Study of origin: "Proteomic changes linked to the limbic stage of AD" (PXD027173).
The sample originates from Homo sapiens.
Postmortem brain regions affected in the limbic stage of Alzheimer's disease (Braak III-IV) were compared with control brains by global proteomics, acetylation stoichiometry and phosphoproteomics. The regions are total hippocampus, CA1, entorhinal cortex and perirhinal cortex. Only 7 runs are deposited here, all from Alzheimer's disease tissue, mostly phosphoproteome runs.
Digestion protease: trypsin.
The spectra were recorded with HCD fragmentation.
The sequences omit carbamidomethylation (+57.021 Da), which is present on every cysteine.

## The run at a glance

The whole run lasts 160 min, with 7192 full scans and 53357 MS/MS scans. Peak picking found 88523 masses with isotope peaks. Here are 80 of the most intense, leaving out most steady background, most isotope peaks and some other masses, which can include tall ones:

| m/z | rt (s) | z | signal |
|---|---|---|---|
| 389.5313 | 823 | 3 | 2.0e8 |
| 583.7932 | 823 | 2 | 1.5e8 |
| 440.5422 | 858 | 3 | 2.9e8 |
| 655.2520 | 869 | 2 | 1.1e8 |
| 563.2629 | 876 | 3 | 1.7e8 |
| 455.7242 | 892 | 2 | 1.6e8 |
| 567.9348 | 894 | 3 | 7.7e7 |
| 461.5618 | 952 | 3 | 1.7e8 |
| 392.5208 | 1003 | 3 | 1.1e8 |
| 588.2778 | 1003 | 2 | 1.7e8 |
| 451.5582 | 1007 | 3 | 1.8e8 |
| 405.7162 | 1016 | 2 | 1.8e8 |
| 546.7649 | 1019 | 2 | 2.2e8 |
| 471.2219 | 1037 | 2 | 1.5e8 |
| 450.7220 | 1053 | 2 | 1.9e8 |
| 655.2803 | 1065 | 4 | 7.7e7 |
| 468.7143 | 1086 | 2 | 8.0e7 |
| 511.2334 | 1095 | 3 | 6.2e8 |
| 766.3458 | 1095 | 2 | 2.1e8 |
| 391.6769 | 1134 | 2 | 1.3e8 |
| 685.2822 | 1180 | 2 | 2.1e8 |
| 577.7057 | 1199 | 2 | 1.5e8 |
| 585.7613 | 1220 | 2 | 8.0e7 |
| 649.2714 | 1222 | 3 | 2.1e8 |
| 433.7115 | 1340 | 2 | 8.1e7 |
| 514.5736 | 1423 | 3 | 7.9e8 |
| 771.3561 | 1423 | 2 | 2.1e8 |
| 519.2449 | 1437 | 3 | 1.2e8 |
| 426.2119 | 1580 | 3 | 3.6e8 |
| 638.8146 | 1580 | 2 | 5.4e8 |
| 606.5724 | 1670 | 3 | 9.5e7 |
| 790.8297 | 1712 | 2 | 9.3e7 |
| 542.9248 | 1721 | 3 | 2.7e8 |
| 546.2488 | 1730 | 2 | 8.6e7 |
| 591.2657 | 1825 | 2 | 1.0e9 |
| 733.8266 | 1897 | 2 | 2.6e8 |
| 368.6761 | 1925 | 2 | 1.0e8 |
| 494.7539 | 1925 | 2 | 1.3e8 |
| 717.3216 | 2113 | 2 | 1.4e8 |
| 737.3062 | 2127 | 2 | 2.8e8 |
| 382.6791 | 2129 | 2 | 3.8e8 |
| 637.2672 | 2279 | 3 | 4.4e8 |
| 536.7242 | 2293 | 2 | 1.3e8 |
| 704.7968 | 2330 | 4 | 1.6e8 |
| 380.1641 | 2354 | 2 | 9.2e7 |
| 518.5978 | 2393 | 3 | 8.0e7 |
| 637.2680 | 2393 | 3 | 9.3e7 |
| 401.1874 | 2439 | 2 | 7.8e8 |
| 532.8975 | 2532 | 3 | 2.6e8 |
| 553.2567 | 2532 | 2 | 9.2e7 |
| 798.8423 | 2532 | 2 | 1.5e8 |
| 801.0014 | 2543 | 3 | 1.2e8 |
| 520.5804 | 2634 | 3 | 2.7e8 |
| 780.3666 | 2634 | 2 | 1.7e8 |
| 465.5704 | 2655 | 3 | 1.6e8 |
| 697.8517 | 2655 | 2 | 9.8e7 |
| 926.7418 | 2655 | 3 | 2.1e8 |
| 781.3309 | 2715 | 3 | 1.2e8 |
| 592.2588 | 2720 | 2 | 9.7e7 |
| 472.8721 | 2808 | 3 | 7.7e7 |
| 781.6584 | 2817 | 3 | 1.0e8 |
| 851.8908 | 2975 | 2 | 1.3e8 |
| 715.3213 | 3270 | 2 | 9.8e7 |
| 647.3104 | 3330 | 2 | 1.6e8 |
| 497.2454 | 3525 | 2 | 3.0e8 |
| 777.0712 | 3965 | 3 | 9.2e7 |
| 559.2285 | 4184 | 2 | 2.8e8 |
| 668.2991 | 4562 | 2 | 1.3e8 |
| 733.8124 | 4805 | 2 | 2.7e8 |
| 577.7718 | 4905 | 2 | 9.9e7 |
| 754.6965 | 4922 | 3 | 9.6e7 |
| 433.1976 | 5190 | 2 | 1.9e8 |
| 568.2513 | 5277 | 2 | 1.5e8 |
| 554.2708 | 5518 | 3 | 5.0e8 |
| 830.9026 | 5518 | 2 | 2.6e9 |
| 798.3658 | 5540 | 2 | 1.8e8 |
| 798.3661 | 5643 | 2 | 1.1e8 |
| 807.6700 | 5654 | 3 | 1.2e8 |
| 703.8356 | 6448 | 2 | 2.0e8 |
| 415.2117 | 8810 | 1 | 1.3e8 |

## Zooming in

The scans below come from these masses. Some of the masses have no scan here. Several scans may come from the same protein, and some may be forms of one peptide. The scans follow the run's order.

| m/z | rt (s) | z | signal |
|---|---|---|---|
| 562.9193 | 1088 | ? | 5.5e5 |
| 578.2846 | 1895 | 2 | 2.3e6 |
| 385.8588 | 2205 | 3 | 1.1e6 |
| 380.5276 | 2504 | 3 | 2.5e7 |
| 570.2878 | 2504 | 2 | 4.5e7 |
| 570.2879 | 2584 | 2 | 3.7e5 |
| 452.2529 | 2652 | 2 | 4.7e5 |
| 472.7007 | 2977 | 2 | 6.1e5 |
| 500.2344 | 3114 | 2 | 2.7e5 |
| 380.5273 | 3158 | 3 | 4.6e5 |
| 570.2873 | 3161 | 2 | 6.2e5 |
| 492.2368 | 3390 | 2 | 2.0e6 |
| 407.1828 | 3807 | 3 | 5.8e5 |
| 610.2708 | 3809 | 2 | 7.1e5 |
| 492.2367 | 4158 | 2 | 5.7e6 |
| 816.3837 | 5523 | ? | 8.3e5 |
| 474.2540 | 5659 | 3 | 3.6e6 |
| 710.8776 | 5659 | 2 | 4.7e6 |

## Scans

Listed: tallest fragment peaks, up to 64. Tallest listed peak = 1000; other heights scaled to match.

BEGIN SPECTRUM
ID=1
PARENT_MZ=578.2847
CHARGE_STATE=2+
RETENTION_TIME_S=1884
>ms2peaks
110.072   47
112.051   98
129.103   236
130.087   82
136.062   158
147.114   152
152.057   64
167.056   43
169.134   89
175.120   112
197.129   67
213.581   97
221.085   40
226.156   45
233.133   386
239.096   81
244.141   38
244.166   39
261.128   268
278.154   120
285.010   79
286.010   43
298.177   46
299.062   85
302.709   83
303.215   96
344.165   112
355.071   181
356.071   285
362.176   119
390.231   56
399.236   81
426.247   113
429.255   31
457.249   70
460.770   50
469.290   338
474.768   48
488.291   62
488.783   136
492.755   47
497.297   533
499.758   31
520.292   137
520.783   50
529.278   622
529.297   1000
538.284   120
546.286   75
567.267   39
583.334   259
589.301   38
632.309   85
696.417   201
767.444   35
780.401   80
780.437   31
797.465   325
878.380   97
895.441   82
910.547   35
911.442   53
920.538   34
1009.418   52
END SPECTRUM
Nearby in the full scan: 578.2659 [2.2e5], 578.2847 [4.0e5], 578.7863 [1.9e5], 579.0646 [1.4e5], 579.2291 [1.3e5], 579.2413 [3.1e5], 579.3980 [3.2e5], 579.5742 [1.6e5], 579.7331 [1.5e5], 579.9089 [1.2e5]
Annotated peaks: 175.120: y1; 197.129: b2-CH4SO; 233.133: a2; 261.128: b2; 298.177: b3-CH4SO; 303.215: y2; 344.165: b3-H2O; 362.176: b3; 399.236: y7-H3PO4++; 457.249: b4-H2O; 469.290: y4-H3PO4; 529.297: precursor-H3PO4++; 546.286: precursor-CH4SO++; 567.267: y4; 583.334: y5-H3PO4; 589.301: b5; 696.417: y6-H3PO4; 797.465: y7-H3PO4; 895.441: y7; 910.547: y8-H3PO4
Leading candidate: M[Oxidation]LTINPS[Phospho]KR
Reliability: 0.99
From: Calcium/calmodulin-dependent protein kinase type II subunit alpha (CAMK2A, Q9UQM7)

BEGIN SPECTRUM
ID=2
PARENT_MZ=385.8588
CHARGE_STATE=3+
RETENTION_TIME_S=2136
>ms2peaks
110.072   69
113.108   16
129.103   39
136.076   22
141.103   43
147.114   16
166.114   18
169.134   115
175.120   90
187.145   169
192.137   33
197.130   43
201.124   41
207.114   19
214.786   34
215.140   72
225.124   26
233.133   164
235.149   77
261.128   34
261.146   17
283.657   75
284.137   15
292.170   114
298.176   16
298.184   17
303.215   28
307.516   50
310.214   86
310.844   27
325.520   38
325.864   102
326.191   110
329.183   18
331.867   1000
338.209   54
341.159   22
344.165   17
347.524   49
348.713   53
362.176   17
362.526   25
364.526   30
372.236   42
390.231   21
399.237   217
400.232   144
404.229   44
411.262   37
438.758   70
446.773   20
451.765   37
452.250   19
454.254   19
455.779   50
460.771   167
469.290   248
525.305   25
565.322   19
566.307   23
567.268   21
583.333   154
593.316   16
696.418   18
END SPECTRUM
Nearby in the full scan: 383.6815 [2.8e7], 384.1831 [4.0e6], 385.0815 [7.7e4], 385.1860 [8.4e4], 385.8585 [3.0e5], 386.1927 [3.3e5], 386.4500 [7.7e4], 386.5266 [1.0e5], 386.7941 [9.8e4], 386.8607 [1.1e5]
Same neutral mass as scan 1, in a different charge state, but 4 min later. Recurring here: that scan's b2, b3, y1, y2 and y4.
Annotated peaks: 175.120: y1; 197.130: b2-CH4SO; 233.133: a2; 235.149: y4-H3PO4++; 261.128: b2; 284.137: y4++; 292.170: y5-H3PO4++; 298.176: b3-CH4SO; 303.215: y2; 329.183: TIN internal; 341.159: y5++; 344.165: b3-H2O; 348.713: y6-H3PO4++; 362.176: b3; 364.526: precursor-CH4SO+++; 372.236: y3-H3PO4; 399.237: y7-H3PO4++; 411.262: b4-CH4SO; 455.779: y8-H3PO4++; 469.290: y4-H3PO4; 525.305: b5-CH4SO; 567.268: y4; 583.333: y5-H3PO4; 696.418: y6-H3PO4
Leading candidate: M[Oxidation]LTINPS[Phospho]KR
Reliability: 0.99
From: Calcium/calmodulin-dependent protein kinase type II subunit alpha (CAMK2A, Q9UQM7)

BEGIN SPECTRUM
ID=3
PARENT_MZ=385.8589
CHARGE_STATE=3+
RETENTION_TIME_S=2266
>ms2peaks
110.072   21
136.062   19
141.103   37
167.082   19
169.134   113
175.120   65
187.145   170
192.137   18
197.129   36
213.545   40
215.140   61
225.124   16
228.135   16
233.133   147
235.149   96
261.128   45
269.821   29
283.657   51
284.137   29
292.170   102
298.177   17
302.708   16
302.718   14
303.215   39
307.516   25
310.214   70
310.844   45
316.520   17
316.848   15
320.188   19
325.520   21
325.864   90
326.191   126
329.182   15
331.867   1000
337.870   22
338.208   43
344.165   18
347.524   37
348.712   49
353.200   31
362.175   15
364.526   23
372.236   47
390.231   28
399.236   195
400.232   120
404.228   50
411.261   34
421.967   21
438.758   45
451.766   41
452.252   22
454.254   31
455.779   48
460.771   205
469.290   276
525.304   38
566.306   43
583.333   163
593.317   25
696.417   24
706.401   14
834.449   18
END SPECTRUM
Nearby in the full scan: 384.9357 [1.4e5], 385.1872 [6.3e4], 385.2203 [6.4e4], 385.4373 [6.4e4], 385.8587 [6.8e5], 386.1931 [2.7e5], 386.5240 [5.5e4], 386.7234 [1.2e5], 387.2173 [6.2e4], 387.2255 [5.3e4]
Same neutral mass as scan 1, at another charge, but 6 min later. Shared peaks include scan 1's b2, b3, y1 and y2.
Annotated peaks: 175.120: y1; 197.129: b2-CH4SO; 233.133: a2; 235.149: y4-H3PO4++; 261.128: b2; 284.137: y4++; 292.170: y5-H3PO4++; 298.177: b3-CH4SO; 303.215: y2; 329.182: TIN internal; 344.165: b3-H2O; 348.712: y6-H3PO4++; 353.200: precursor-H3PO4+++; 362.175: b3; 364.526: precursor-CH4SO+++; 372.236: y3-H3PO4; 399.236: y7-H3PO4++; 411.261: b4-CH4SO; 455.779: y8-H3PO4++; 469.290: y4-H3PO4; 525.304: b5-CH4SO; 583.333: y5-H3PO4; 696.417: y6-H3PO4
Leading candidate: M[Oxidation]LTINPS[Phospho]KR
Reliability: 0.99
From: Calcium/calmodulin-dependent protein kinase type II subunit alpha (CAMK2A, Q9UQM7)

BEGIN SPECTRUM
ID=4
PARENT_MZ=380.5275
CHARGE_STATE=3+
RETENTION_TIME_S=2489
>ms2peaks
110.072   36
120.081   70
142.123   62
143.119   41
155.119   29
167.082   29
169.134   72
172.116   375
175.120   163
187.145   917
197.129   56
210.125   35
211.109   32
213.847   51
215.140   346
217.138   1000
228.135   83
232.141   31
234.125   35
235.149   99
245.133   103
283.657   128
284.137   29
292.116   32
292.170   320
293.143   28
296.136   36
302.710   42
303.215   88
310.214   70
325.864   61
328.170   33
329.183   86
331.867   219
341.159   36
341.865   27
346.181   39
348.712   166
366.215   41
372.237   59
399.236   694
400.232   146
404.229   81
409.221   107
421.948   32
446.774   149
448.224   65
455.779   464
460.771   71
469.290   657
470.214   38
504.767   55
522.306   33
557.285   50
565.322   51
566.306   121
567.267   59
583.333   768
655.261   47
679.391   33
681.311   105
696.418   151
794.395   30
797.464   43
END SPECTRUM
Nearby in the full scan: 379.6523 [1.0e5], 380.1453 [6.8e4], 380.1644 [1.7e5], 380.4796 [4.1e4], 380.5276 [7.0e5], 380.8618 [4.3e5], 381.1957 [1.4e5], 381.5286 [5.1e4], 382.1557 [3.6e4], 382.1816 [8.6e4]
Relative to scan 2, the neutral mass is about 15.99 Da lighter. The peaks in common include that scan's y1, y2, y4, y4++ and y5++. Shifted by that mass: scan 2's b2 to 245.133, b3 to 346.181.
Annotated peaks: 175.120: y1; 187.145: LT-CO internal; 197.129: LT-H2O internal; 215.140: LT internal; 217.138: a2; 228.135: IN internal; 235.149: y4-H3PO4++; 245.133: b2; 284.137: y4++; 292.170: y5-H3PO4++; 303.215: y2; 328.170: b3-H2O; 329.183: TIN internal; 341.159: y5++; 346.181: b3; 348.712: y6-H3PO4++; 372.237: y3-H3PO4; 399.236: y7-H3PO4++; 448.224: y7++; 455.779: y8-H3PO4++; 469.290: y4-H3PO4; 470.214: y3; 504.767: y8++; 567.267: y4; 583.333: y5-H3PO4; 681.311: y5; 696.418: y6-H3PO4; 794.395: y6; 797.464: y7-H3PO4
Leading candidate: MLTINPS[Phospho]KR
Reliability: 0.99
From: Calcium/calmodulin-dependent protein kinase type II subunit alpha (CAMK2A, Q9UQM7)

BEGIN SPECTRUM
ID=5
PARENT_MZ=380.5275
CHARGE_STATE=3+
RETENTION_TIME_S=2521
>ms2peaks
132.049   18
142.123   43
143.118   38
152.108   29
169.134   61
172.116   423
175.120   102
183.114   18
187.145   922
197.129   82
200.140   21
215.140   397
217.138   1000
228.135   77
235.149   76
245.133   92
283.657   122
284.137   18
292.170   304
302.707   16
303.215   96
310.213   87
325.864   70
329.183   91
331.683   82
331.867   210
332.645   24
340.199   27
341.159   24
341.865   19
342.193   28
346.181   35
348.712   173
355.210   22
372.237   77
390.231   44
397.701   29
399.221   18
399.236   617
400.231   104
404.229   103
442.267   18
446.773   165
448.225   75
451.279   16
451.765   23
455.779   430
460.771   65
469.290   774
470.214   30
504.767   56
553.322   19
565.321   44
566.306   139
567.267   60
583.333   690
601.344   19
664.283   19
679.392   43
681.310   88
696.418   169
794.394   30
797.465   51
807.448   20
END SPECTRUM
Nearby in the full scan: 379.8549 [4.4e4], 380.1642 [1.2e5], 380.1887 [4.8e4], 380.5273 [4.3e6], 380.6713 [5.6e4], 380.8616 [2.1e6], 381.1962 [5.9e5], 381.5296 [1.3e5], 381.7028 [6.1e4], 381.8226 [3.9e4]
The same precursor as scan 4. The peaks in common include scan 4's y3, y4, y4++, y5, y5++, y6, y7++ and y8++.
Annotated peaks: 175.120: y1; 187.145: LT-CO internal; 197.129: LT-H2O internal; 200.140: IN-CO internal; 215.140: LT internal; 217.138: a2; 228.135: IN internal; 235.149: y4-H3PO4++; 245.133: b2; 284.137: y4++; 292.170: y5-H3PO4++; 303.215: y2; 329.183: TIN internal; 332.645: y5-NH3++; 341.159: y5++; 346.181: b3; 348.712: y6-H3PO4++; 372.237: y3-H3PO4; 397.701: y6++; 399.236: y7-H3PO4++; 442.267: LTIN internal; 448.225: y7++; 455.779: y8-H3PO4++; 469.290: y4-H3PO4; 470.214: y3; 504.767: y8++; 567.267: y4; 583.333: y5-H3PO4; 664.283: y5-NH3; 681.310: y5; 696.418: y6-H3PO4; 794.394: y6; 797.465: y7-H3PO4
Leading candidate: MLTINPS[Phospho]KR
Reliability: 0.99
From: Calcium/calmodulin-dependent protein kinase type II subunit alpha (CAMK2A, Q9UQM7)

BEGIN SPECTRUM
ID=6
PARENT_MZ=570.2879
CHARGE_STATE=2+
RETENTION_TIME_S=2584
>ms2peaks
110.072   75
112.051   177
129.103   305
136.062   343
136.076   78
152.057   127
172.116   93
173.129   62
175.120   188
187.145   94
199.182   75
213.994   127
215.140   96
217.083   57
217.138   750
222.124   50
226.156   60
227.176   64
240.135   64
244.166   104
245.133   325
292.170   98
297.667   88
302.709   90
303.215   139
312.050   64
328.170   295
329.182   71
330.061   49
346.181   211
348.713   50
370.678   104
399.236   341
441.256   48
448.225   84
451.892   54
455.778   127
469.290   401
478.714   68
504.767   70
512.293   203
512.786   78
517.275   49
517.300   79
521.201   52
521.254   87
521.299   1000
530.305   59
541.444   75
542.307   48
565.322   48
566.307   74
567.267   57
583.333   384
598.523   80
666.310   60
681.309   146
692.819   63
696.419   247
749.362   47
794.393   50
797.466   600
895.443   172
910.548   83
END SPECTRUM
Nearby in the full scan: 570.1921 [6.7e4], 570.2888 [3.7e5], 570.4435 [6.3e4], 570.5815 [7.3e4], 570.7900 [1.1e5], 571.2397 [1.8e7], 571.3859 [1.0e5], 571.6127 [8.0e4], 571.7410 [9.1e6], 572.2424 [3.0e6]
Same neutral mass as scan 4, at another charge, but 2 min later. The peaks in common include scan 4's b3, y1, y2, y4, y5, y6, y7++ and y8++.
Annotated peaks: 175.120: y1; 187.145: LT-CO internal; 215.140: LT internal; 217.138: a2; 245.133: b2; 292.170: y5-H3PO4++; 303.215: y2; 328.170: b3-H2O; 329.182: TIN internal; 346.181: b3; 348.713: y6-H3PO4++; 399.236: y7-H3PO4++; 441.256: b4-H2O; 448.225: y7++; 455.778: y8-H3PO4++; 469.290: y4-H3PO4; 504.767: y8++; 521.299: precursor-H3PO4++; 567.267: y4; 583.333: y5-H3PO4; 681.309: y5; 696.419: y6-H3PO4; 794.393: y6; 797.466: y7-H3PO4; 895.443: y7; 910.548: y8-H3PO4
Leading candidate: MLTINPS[Phospho]KR
Reliability: 0.99
From: Calcium/calmodulin-dependent protein kinase type II subunit alpha (CAMK2A, Q9UQM7)

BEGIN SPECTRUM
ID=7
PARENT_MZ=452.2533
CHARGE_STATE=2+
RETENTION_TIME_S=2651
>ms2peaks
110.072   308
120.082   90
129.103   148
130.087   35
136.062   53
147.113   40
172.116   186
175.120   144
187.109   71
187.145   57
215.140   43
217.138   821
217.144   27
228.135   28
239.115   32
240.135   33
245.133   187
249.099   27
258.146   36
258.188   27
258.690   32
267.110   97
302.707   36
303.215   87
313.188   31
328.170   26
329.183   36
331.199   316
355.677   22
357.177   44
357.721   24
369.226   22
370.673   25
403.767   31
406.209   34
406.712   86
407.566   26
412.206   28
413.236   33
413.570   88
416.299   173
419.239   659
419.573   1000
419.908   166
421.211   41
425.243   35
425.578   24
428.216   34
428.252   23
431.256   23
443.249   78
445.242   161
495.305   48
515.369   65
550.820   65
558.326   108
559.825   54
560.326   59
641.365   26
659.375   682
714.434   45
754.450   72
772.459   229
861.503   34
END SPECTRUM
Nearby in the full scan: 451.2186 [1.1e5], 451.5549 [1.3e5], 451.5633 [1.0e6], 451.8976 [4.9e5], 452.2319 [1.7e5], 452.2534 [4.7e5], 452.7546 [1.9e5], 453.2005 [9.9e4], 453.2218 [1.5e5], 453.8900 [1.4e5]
Against scan 4, the neutral mass is about 236.07 Da lighter. Recurring here: that scan's b2. Shifted by that mass: scan 4's y4 to 331.199 (y3 here), y5 to 445.242 (y4 here), y6 to 558.326 (y5 here).
Annotated peaks: 129.103: y1-H2O; 130.087: y1-NH3; 147.113: y1; 217.138: a2; 245.133: b2; 313.188: y3-H2O; 328.170: b3-H2O; 329.183: TIN internal; 331.199: y3; 428.216: y4-NH3; 443.249: precursor-H2O++; 445.242: y4; 558.326: y5; 641.365: y6-H2O; 659.375: y6; 754.450: y7-H2O; 772.459: y7
Leading candidate: MLTINPSK
Reliability: 0.99
From: Calcium/calmodulin-dependent protein kinase type II subunit alpha (CAMK2A, Q9UQM7)

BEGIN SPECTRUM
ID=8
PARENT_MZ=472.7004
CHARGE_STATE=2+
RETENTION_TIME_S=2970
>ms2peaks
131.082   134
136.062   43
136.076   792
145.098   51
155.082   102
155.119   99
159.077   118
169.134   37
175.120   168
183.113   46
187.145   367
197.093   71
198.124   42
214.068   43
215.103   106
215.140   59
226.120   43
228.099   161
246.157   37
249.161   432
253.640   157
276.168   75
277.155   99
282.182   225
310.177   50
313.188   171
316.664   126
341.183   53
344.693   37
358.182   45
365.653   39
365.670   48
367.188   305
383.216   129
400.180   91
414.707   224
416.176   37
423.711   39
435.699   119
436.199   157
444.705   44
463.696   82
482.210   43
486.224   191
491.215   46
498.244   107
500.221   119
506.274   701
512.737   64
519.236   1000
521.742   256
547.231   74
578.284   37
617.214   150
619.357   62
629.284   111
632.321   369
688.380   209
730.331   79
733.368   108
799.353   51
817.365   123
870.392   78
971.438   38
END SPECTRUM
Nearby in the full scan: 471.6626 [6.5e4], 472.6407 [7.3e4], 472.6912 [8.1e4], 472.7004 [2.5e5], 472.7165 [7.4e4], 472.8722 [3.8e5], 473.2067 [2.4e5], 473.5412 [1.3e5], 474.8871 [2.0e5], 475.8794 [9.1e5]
Annotated peaks: 175.120: y1; 197.093: b2-H2O; 215.103: b2; 276.168: y2; 310.177: b3-H2O; 316.664: y5-H3PO4++; 365.653: y5++; 367.188: y6-H3PO4++; 416.176: y6++; 423.711: precursor-H3PO4++; 436.199: y3; 463.696: precursor-H2O++; 519.236: y4-H3PO4; 617.214: y4; 632.321: y5-H3PO4; 733.368: y6-H3PO4
Leading candidate: [Acetyl]-ATIT[Phospho]CTR
Reliability: 0.99
From: Calcium/calmodulin-dependent protein kinase type II subunit alpha (CAMK2A, Q9UQM7)

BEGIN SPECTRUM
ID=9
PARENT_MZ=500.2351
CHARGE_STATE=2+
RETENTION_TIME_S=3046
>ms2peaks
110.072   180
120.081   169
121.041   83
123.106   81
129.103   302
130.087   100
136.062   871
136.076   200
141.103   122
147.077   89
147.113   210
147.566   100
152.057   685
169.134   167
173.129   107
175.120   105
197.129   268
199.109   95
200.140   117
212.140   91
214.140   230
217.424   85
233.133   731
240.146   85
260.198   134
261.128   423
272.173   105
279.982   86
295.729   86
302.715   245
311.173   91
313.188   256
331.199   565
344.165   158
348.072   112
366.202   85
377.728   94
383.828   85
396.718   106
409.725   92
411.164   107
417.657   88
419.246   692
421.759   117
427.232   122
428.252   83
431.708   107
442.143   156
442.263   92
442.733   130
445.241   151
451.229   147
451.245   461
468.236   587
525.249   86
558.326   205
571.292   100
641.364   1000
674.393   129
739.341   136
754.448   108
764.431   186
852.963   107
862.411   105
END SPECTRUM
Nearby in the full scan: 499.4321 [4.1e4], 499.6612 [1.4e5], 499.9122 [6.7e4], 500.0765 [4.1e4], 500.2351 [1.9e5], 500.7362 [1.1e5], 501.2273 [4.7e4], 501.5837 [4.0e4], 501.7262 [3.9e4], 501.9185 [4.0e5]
Compared with scan 1, this peptide measures about 156.10 Da lighter. Recurring here: that scan's b2. Shifted by that mass: scan 1's y2 to 147.113 (y1 here), y7 to 739.341 (y6 here).
Annotated peaks: 129.103: y1-H2O; 130.087: y1-NH3; 147.113: y1; 197.129: b2-CH4SO; 233.133: a2; 261.128: b2; 313.188: y3-H2O; 331.199: y3; 344.165: b3-H3PO4; 377.728: y7-H3PO4++; 427.232: y4-H2O; 442.143: b3; 445.241: y4; 451.245: precursor-H3PO4++; 468.236: precursor-CH4SO++; 558.326: y5; 571.292: b5-H3PO4; 641.364: y6-H3PO4; 739.341: y6; 754.448: y7-H3PO4
Leading candidate: M[Oxidation]LT[Phospho]INPSK
Reliability: 0.99
From: Calcium/calmodulin-dependent protein kinase type II subunit alpha (CAMK2A, Q9UQM7)

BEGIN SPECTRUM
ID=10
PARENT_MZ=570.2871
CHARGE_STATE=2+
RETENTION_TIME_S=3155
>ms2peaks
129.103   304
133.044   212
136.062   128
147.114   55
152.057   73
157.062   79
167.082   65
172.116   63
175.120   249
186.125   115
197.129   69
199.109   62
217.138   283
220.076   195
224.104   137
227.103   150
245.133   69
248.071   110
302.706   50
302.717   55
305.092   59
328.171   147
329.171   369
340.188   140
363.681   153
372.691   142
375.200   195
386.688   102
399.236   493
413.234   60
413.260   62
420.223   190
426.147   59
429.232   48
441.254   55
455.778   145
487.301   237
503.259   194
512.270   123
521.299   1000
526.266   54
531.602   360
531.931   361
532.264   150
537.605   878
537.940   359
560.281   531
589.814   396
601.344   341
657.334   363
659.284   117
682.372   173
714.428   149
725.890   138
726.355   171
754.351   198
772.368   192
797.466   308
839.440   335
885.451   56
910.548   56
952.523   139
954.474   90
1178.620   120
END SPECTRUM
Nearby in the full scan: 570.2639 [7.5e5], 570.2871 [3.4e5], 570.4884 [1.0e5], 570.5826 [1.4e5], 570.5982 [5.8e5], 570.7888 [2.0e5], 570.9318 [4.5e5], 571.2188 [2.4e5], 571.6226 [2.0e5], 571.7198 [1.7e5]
Annotated peaks: 175.120: y1; 217.138: a2; 245.133: b2; 328.171: b3-H3PO4; 399.236: y7-H3PO4++; 426.147: b3; 441.254: b4-H3PO4; 455.778: y8-H3PO4++; 487.301: y4; 521.299: precursor-H3PO4++; 601.344: y5; 714.428: y6; 797.466: y7-H3PO4; 910.548: y8-H3PO4
Leading candidate: MLT[Phospho]INPSKR
Reliability: 0.99
From: Calcium/calmodulin-dependent protein kinase type II subunit alpha (CAMK2A, Q9UQM7)

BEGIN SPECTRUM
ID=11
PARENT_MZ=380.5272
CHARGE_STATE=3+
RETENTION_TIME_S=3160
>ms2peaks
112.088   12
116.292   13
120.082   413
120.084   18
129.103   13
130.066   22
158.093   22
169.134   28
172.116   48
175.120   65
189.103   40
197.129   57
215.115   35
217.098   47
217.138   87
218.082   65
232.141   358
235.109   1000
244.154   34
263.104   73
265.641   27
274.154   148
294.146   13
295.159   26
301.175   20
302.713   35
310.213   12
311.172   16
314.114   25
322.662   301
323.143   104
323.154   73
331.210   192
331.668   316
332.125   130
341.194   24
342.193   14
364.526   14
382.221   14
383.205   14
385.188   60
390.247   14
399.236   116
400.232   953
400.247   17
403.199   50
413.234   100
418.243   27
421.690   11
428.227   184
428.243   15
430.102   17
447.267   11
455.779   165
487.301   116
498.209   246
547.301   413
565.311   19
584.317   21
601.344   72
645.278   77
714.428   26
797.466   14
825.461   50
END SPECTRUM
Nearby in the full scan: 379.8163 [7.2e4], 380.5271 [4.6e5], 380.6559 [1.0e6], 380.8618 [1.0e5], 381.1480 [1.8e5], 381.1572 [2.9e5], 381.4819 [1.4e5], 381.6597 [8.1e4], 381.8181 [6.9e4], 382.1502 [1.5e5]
Same neutral mass as scan 10, in a different charge state and at about the same time. Shared peaks include that scan's y1, y4, y5 and y6.
Annotated peaks: 112.088: R-NH3 immonium; 158.093: y1-NH3; 175.120: y1; 217.138: a2; 244.154: y4++; 301.175: y5++; 390.247: y3; 399.236: y7-H3PO4++; 455.779: y8-H3PO4++; 487.301: y4; 584.317: y5-NH3; 601.344: y5; 714.428: y6; 797.466: y7-H3PO4
Leading candidate: MLT[Phospho]INPSKR
Reliability: 0.90
From: Calcium/calmodulin-dependent protein kinase type II subunit alpha (CAMK2A, Q9UQM7)

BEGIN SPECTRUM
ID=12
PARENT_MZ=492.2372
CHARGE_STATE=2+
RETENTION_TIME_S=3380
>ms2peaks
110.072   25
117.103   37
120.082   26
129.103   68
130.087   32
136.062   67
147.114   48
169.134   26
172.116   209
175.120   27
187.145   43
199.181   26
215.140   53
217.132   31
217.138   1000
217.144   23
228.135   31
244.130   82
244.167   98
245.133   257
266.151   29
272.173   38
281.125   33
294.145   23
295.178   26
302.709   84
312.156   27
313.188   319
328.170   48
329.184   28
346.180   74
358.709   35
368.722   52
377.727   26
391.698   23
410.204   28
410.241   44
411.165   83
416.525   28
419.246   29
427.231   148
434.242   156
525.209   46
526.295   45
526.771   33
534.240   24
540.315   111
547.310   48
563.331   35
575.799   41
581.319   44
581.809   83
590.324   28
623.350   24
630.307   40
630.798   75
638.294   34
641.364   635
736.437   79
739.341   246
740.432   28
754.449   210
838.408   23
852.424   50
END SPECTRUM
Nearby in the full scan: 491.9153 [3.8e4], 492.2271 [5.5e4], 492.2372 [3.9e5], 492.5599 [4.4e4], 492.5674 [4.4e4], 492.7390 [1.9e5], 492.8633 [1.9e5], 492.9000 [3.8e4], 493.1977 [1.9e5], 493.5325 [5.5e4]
Compared with scan 9, the neutral mass is about 16.00 Da lighter. The peaks in common include that scan's y1 and y6. Shifted by that mass: that scan's b2 to 245.133.
Annotated peaks: 129.103: y1-H2O; 130.087: y1-NH3; 147.114: y1; 187.145: LT-CO internal; 215.140: LT internal; 217.138: a2; 228.135: IN internal; 245.133: b2; 313.188: y3-H3PO4; 328.170: b3-H2O; 329.184: TIN internal; 346.180: b3; 377.727: y7-H3PO4++; 411.165: y3; 427.231: y4-H3PO4; 525.209: y4; 540.315: y5-H3PO4; 638.294: y5; 641.364: y6-H3PO4; 739.341: y6; 754.449: y7-H3PO4; 852.424: y7
Leading candidate: MLTINPS[Phospho]K
Reliability: 0.99
From: Calcium/calmodulin-dependent protein kinase type II subunit alpha (CAMK2A, Q9UQM7)

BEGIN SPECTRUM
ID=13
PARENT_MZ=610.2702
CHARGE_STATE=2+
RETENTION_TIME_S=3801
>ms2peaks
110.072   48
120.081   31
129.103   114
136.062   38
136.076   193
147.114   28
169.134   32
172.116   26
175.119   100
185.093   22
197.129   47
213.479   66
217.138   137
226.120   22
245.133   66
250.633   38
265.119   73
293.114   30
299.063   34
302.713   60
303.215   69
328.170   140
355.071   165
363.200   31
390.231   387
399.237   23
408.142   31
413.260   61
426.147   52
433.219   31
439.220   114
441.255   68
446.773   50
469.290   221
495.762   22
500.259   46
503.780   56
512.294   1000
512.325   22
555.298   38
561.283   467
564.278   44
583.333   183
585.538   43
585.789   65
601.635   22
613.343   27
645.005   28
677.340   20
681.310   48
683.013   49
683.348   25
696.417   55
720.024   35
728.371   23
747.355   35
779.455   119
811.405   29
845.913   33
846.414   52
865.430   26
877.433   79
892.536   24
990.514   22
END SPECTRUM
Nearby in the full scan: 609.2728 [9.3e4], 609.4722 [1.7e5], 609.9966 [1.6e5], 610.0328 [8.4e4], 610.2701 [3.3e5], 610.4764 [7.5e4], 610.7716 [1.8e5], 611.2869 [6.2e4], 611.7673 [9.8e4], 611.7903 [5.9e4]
Against scan 6, this peptide measures about 79.96 Da heavier. Recurring here: that scan's b2, y1, y2 and y5. Shifted by that mass: that scan's b3 to 426.147.
Annotated peaks: 175.119: y1; 217.138: a2; 245.133: b2; 303.215: y2; 328.170: b3-H3PO4; 426.147: b3; 439.220: y7-H3PO4++; 441.255: b4-H3PO4; 469.290: y4-H3PO4; 495.762: y8-H3PO4++; 555.298: b5-H3PO4; 561.283: precursor-H3PO4++; 583.333: y5-H3PO4; 681.310: y5; 696.417: y6-H3PO4; 877.433: y7-H3PO4; 990.514: y8-H3PO4
Leading candidate: MLT[Phospho]INPS[Phospho]KR
Reliability: 0.99
From: Calcium/calmodulin-dependent protein kinase type II subunit alpha (CAMK2A, Q9UQM7)

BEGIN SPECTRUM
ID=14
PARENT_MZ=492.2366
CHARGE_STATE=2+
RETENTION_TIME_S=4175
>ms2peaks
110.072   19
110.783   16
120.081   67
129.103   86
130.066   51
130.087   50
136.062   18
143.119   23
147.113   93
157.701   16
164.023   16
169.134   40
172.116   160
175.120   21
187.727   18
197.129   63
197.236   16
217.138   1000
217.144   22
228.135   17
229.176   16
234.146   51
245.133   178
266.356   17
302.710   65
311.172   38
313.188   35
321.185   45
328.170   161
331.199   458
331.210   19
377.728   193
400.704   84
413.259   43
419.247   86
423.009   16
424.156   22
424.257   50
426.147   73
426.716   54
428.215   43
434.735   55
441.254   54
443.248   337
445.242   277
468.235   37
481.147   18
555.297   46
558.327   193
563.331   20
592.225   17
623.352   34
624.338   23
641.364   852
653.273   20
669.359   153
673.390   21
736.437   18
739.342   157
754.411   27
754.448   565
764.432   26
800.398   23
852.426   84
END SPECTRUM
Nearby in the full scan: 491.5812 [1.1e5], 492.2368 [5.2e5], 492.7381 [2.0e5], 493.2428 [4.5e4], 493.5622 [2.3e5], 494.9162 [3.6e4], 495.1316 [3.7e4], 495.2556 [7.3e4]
Same precursor as scan 12, but 13 min later. A modification may sit on another residue here, which would move the fragments between the two sites. The peaks in common include that scan's b2, y1, y6 and y7.
Annotated peaks: 129.103: y1-H2O; 130.087: y1-NH3; 147.113: y1; 217.138: a2; 228.135: IN internal; 234.146: y2; 245.133: b2; 313.188: y3-H2O; 321.185: y6-H3PO4++; 328.170: b3-H3PO4; 331.199: y3; 377.728: y7-H3PO4++; 426.147: b3; 426.716: y7++; 428.215: y4-NH3; 441.254: b4-H3PO4; 443.248: precursor-H3PO4++; 445.242: y4; 555.297: b5-H3PO4; 558.327: y5; 641.364: y6-H3PO4; 653.273: b5; 739.342: y6; 754.448: y7-H3PO4; 852.426: y7
Leading candidate: MLT[Phospho]INPSK
Reliability: 0.99
From: Calcium/calmodulin-dependent protein kinase type II subunit alpha (CAMK2A, Q9UQM7)

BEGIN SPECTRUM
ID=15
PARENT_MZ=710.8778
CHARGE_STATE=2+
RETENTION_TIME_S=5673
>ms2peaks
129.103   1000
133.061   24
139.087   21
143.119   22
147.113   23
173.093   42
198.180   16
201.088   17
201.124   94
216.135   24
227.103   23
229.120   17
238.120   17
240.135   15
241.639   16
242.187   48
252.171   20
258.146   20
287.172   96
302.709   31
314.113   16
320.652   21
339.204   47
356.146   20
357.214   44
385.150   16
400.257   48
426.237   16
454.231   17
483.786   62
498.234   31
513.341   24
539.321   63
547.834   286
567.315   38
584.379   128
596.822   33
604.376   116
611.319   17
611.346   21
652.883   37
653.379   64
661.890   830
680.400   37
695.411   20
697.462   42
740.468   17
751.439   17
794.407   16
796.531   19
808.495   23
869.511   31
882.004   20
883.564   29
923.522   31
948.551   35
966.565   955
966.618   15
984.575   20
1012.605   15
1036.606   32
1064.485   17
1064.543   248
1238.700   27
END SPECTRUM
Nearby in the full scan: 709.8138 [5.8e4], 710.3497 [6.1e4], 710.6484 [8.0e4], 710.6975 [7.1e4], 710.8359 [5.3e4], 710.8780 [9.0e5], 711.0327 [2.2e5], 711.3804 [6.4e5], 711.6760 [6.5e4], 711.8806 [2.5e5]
Annotated peaks: 129.103: y1-H2O; 147.113: y1; 201.124: a2; 216.135: y2-H3PO4; 227.103: PE internal; 229.120: b2; 242.187: LK internal; 287.172: y3-H3PO4; 314.113: y2; 339.204: b3-H2O; 357.214: b3; 385.150: y3; 400.257: y4-H3PO4; 454.231: PENL internal; 483.786: y9-H3PO4++; 498.234: y4; 513.341: y5-H3PO4; 547.834: y10-H3PO4++; 567.315: PENLL internal; 596.822: y10++; 604.376: y11-H3PO4++; 611.319: y5; 661.890: precursor-H3PO4++; 680.400: PENLLL internal; 740.468: y7-H3PO4; 869.511: y8-H3PO4; 923.522: b8; 966.565: y9-H3PO4; 1036.606: b9; 1064.543: y9
Leading candidate: DLKPENLLLAS[Phospho]K
Reliability: 0.99
From: Calcium/calmodulin-dependent protein kinase type II subunit alpha (CAMK2A, Q9UQM7) (or a close relative)

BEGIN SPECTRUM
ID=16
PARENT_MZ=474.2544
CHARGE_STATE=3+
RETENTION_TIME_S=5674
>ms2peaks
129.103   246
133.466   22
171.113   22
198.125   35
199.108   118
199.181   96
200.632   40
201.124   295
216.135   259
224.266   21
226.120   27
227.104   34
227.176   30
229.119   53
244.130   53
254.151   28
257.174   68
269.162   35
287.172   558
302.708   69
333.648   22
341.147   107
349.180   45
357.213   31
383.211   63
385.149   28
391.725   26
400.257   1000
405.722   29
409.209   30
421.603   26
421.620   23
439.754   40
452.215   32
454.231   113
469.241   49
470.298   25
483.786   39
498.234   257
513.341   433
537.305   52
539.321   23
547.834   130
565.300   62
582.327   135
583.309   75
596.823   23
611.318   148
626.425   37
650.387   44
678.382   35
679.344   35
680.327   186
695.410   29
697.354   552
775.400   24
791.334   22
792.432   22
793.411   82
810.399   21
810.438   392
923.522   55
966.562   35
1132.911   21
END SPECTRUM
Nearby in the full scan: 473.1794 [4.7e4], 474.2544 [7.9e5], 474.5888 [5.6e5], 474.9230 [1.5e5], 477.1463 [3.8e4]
The same neutral mass as scan 15, at another charge and at about the same time. Shared peaks include that scan's b2, b3, b8, y3, y4, y5 and y10++.
Annotated peaks: 129.103: y1-H2O; 199.108: PE-CO internal; 199.181: LL-CO internal; 200.632: y4-H3PO4++; 201.124: a2; 216.135: y2-H3PO4; 227.104: PE internal; 227.176: LL internal; 229.119: b2; 257.174: y5-H3PO4++; 287.172: y3-H3PO4; 341.147: PEN internal; 349.180: b6++; 357.213: b3; 385.149: y3; 400.257: y4-H3PO4; 405.722: b7++; 454.231: PENL internal; 469.241: KPEN internal; 483.786: y9-H3PO4++; 498.234: y4; 513.341: y5-H3PO4; 547.834: y10-H3PO4++; 565.300: b5-H2O; 583.309: b5; 596.823: y10++; 611.318: y5; 626.425: y6-H3PO4; 679.344: b6-H2O; 680.327: b6-NH3; 697.354: b6; 792.432: b7-H2O; 793.411: b7-NH3; 810.438: b7; 923.522: b8; 966.562: y9-H3PO4
Leading candidate: DLKPENLLLAS[Phospho]K
Reliability: 0.99
From: Calcium/calmodulin-dependent protein kinase type II subunit alpha (CAMK2A, Q9UQM7) (or a close relative)

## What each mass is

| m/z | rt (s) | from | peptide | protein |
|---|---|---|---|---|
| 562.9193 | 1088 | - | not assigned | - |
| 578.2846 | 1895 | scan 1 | M[Oxidation]LTINPS[Phospho]KR | CAMK2A |
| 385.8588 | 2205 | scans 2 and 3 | M[Oxidation]LTINPS[Phospho]KR | CAMK2A |
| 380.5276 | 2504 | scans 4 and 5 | MLTINPS[Phospho]KR | CAMK2A |
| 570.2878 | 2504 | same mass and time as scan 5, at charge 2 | MLTINPS[Phospho]KR | CAMK2A |
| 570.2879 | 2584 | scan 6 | MLTINPS[Phospho]KR | CAMK2A |
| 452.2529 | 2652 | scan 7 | MLTINPSK | CAMK2A |
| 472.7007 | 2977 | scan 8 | [Acetyl]-ATIT[Phospho]CTR | CAMK2A |
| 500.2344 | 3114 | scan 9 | M[Oxidation]LT[Phospho]INPSK | CAMK2A |
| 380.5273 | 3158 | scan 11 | MLT[Phospho]INPSKR | CAMK2A |
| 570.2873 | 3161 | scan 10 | MLT[Phospho]INPSKR | CAMK2A |
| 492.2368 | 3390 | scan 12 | MLTINPS[Phospho]K | CAMK2A |
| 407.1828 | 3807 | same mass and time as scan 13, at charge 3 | MLT[Phospho]INPS[Phospho]KR | CAMK2A |
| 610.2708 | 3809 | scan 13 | MLT[Phospho]INPS[Phospho]KR | CAMK2A |
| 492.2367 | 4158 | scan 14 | MLT[Phospho]INPSK | CAMK2A |
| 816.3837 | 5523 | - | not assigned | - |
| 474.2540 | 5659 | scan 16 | DLKPENLLLAS[Phospho]K | CAMK2A (or a close relative) |
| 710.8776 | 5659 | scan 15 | DLKPENLLLAS[Phospho]K | CAMK2A (or a close relative) |

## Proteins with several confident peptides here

- Scans 1, 2, 3, 4, 5, 6, 7, 8, 9, 10, 11, 12, 13, 14, 15 and 16: 4 peptides of Calcium/calmodulin-dependent protein kinase type II subunit alpha (CAMK2A, Q9UQM7). These scans cover residues 2-8, 135-146 and 251-259 of its 478 residues. 1 of the peptides could also come from a close relative.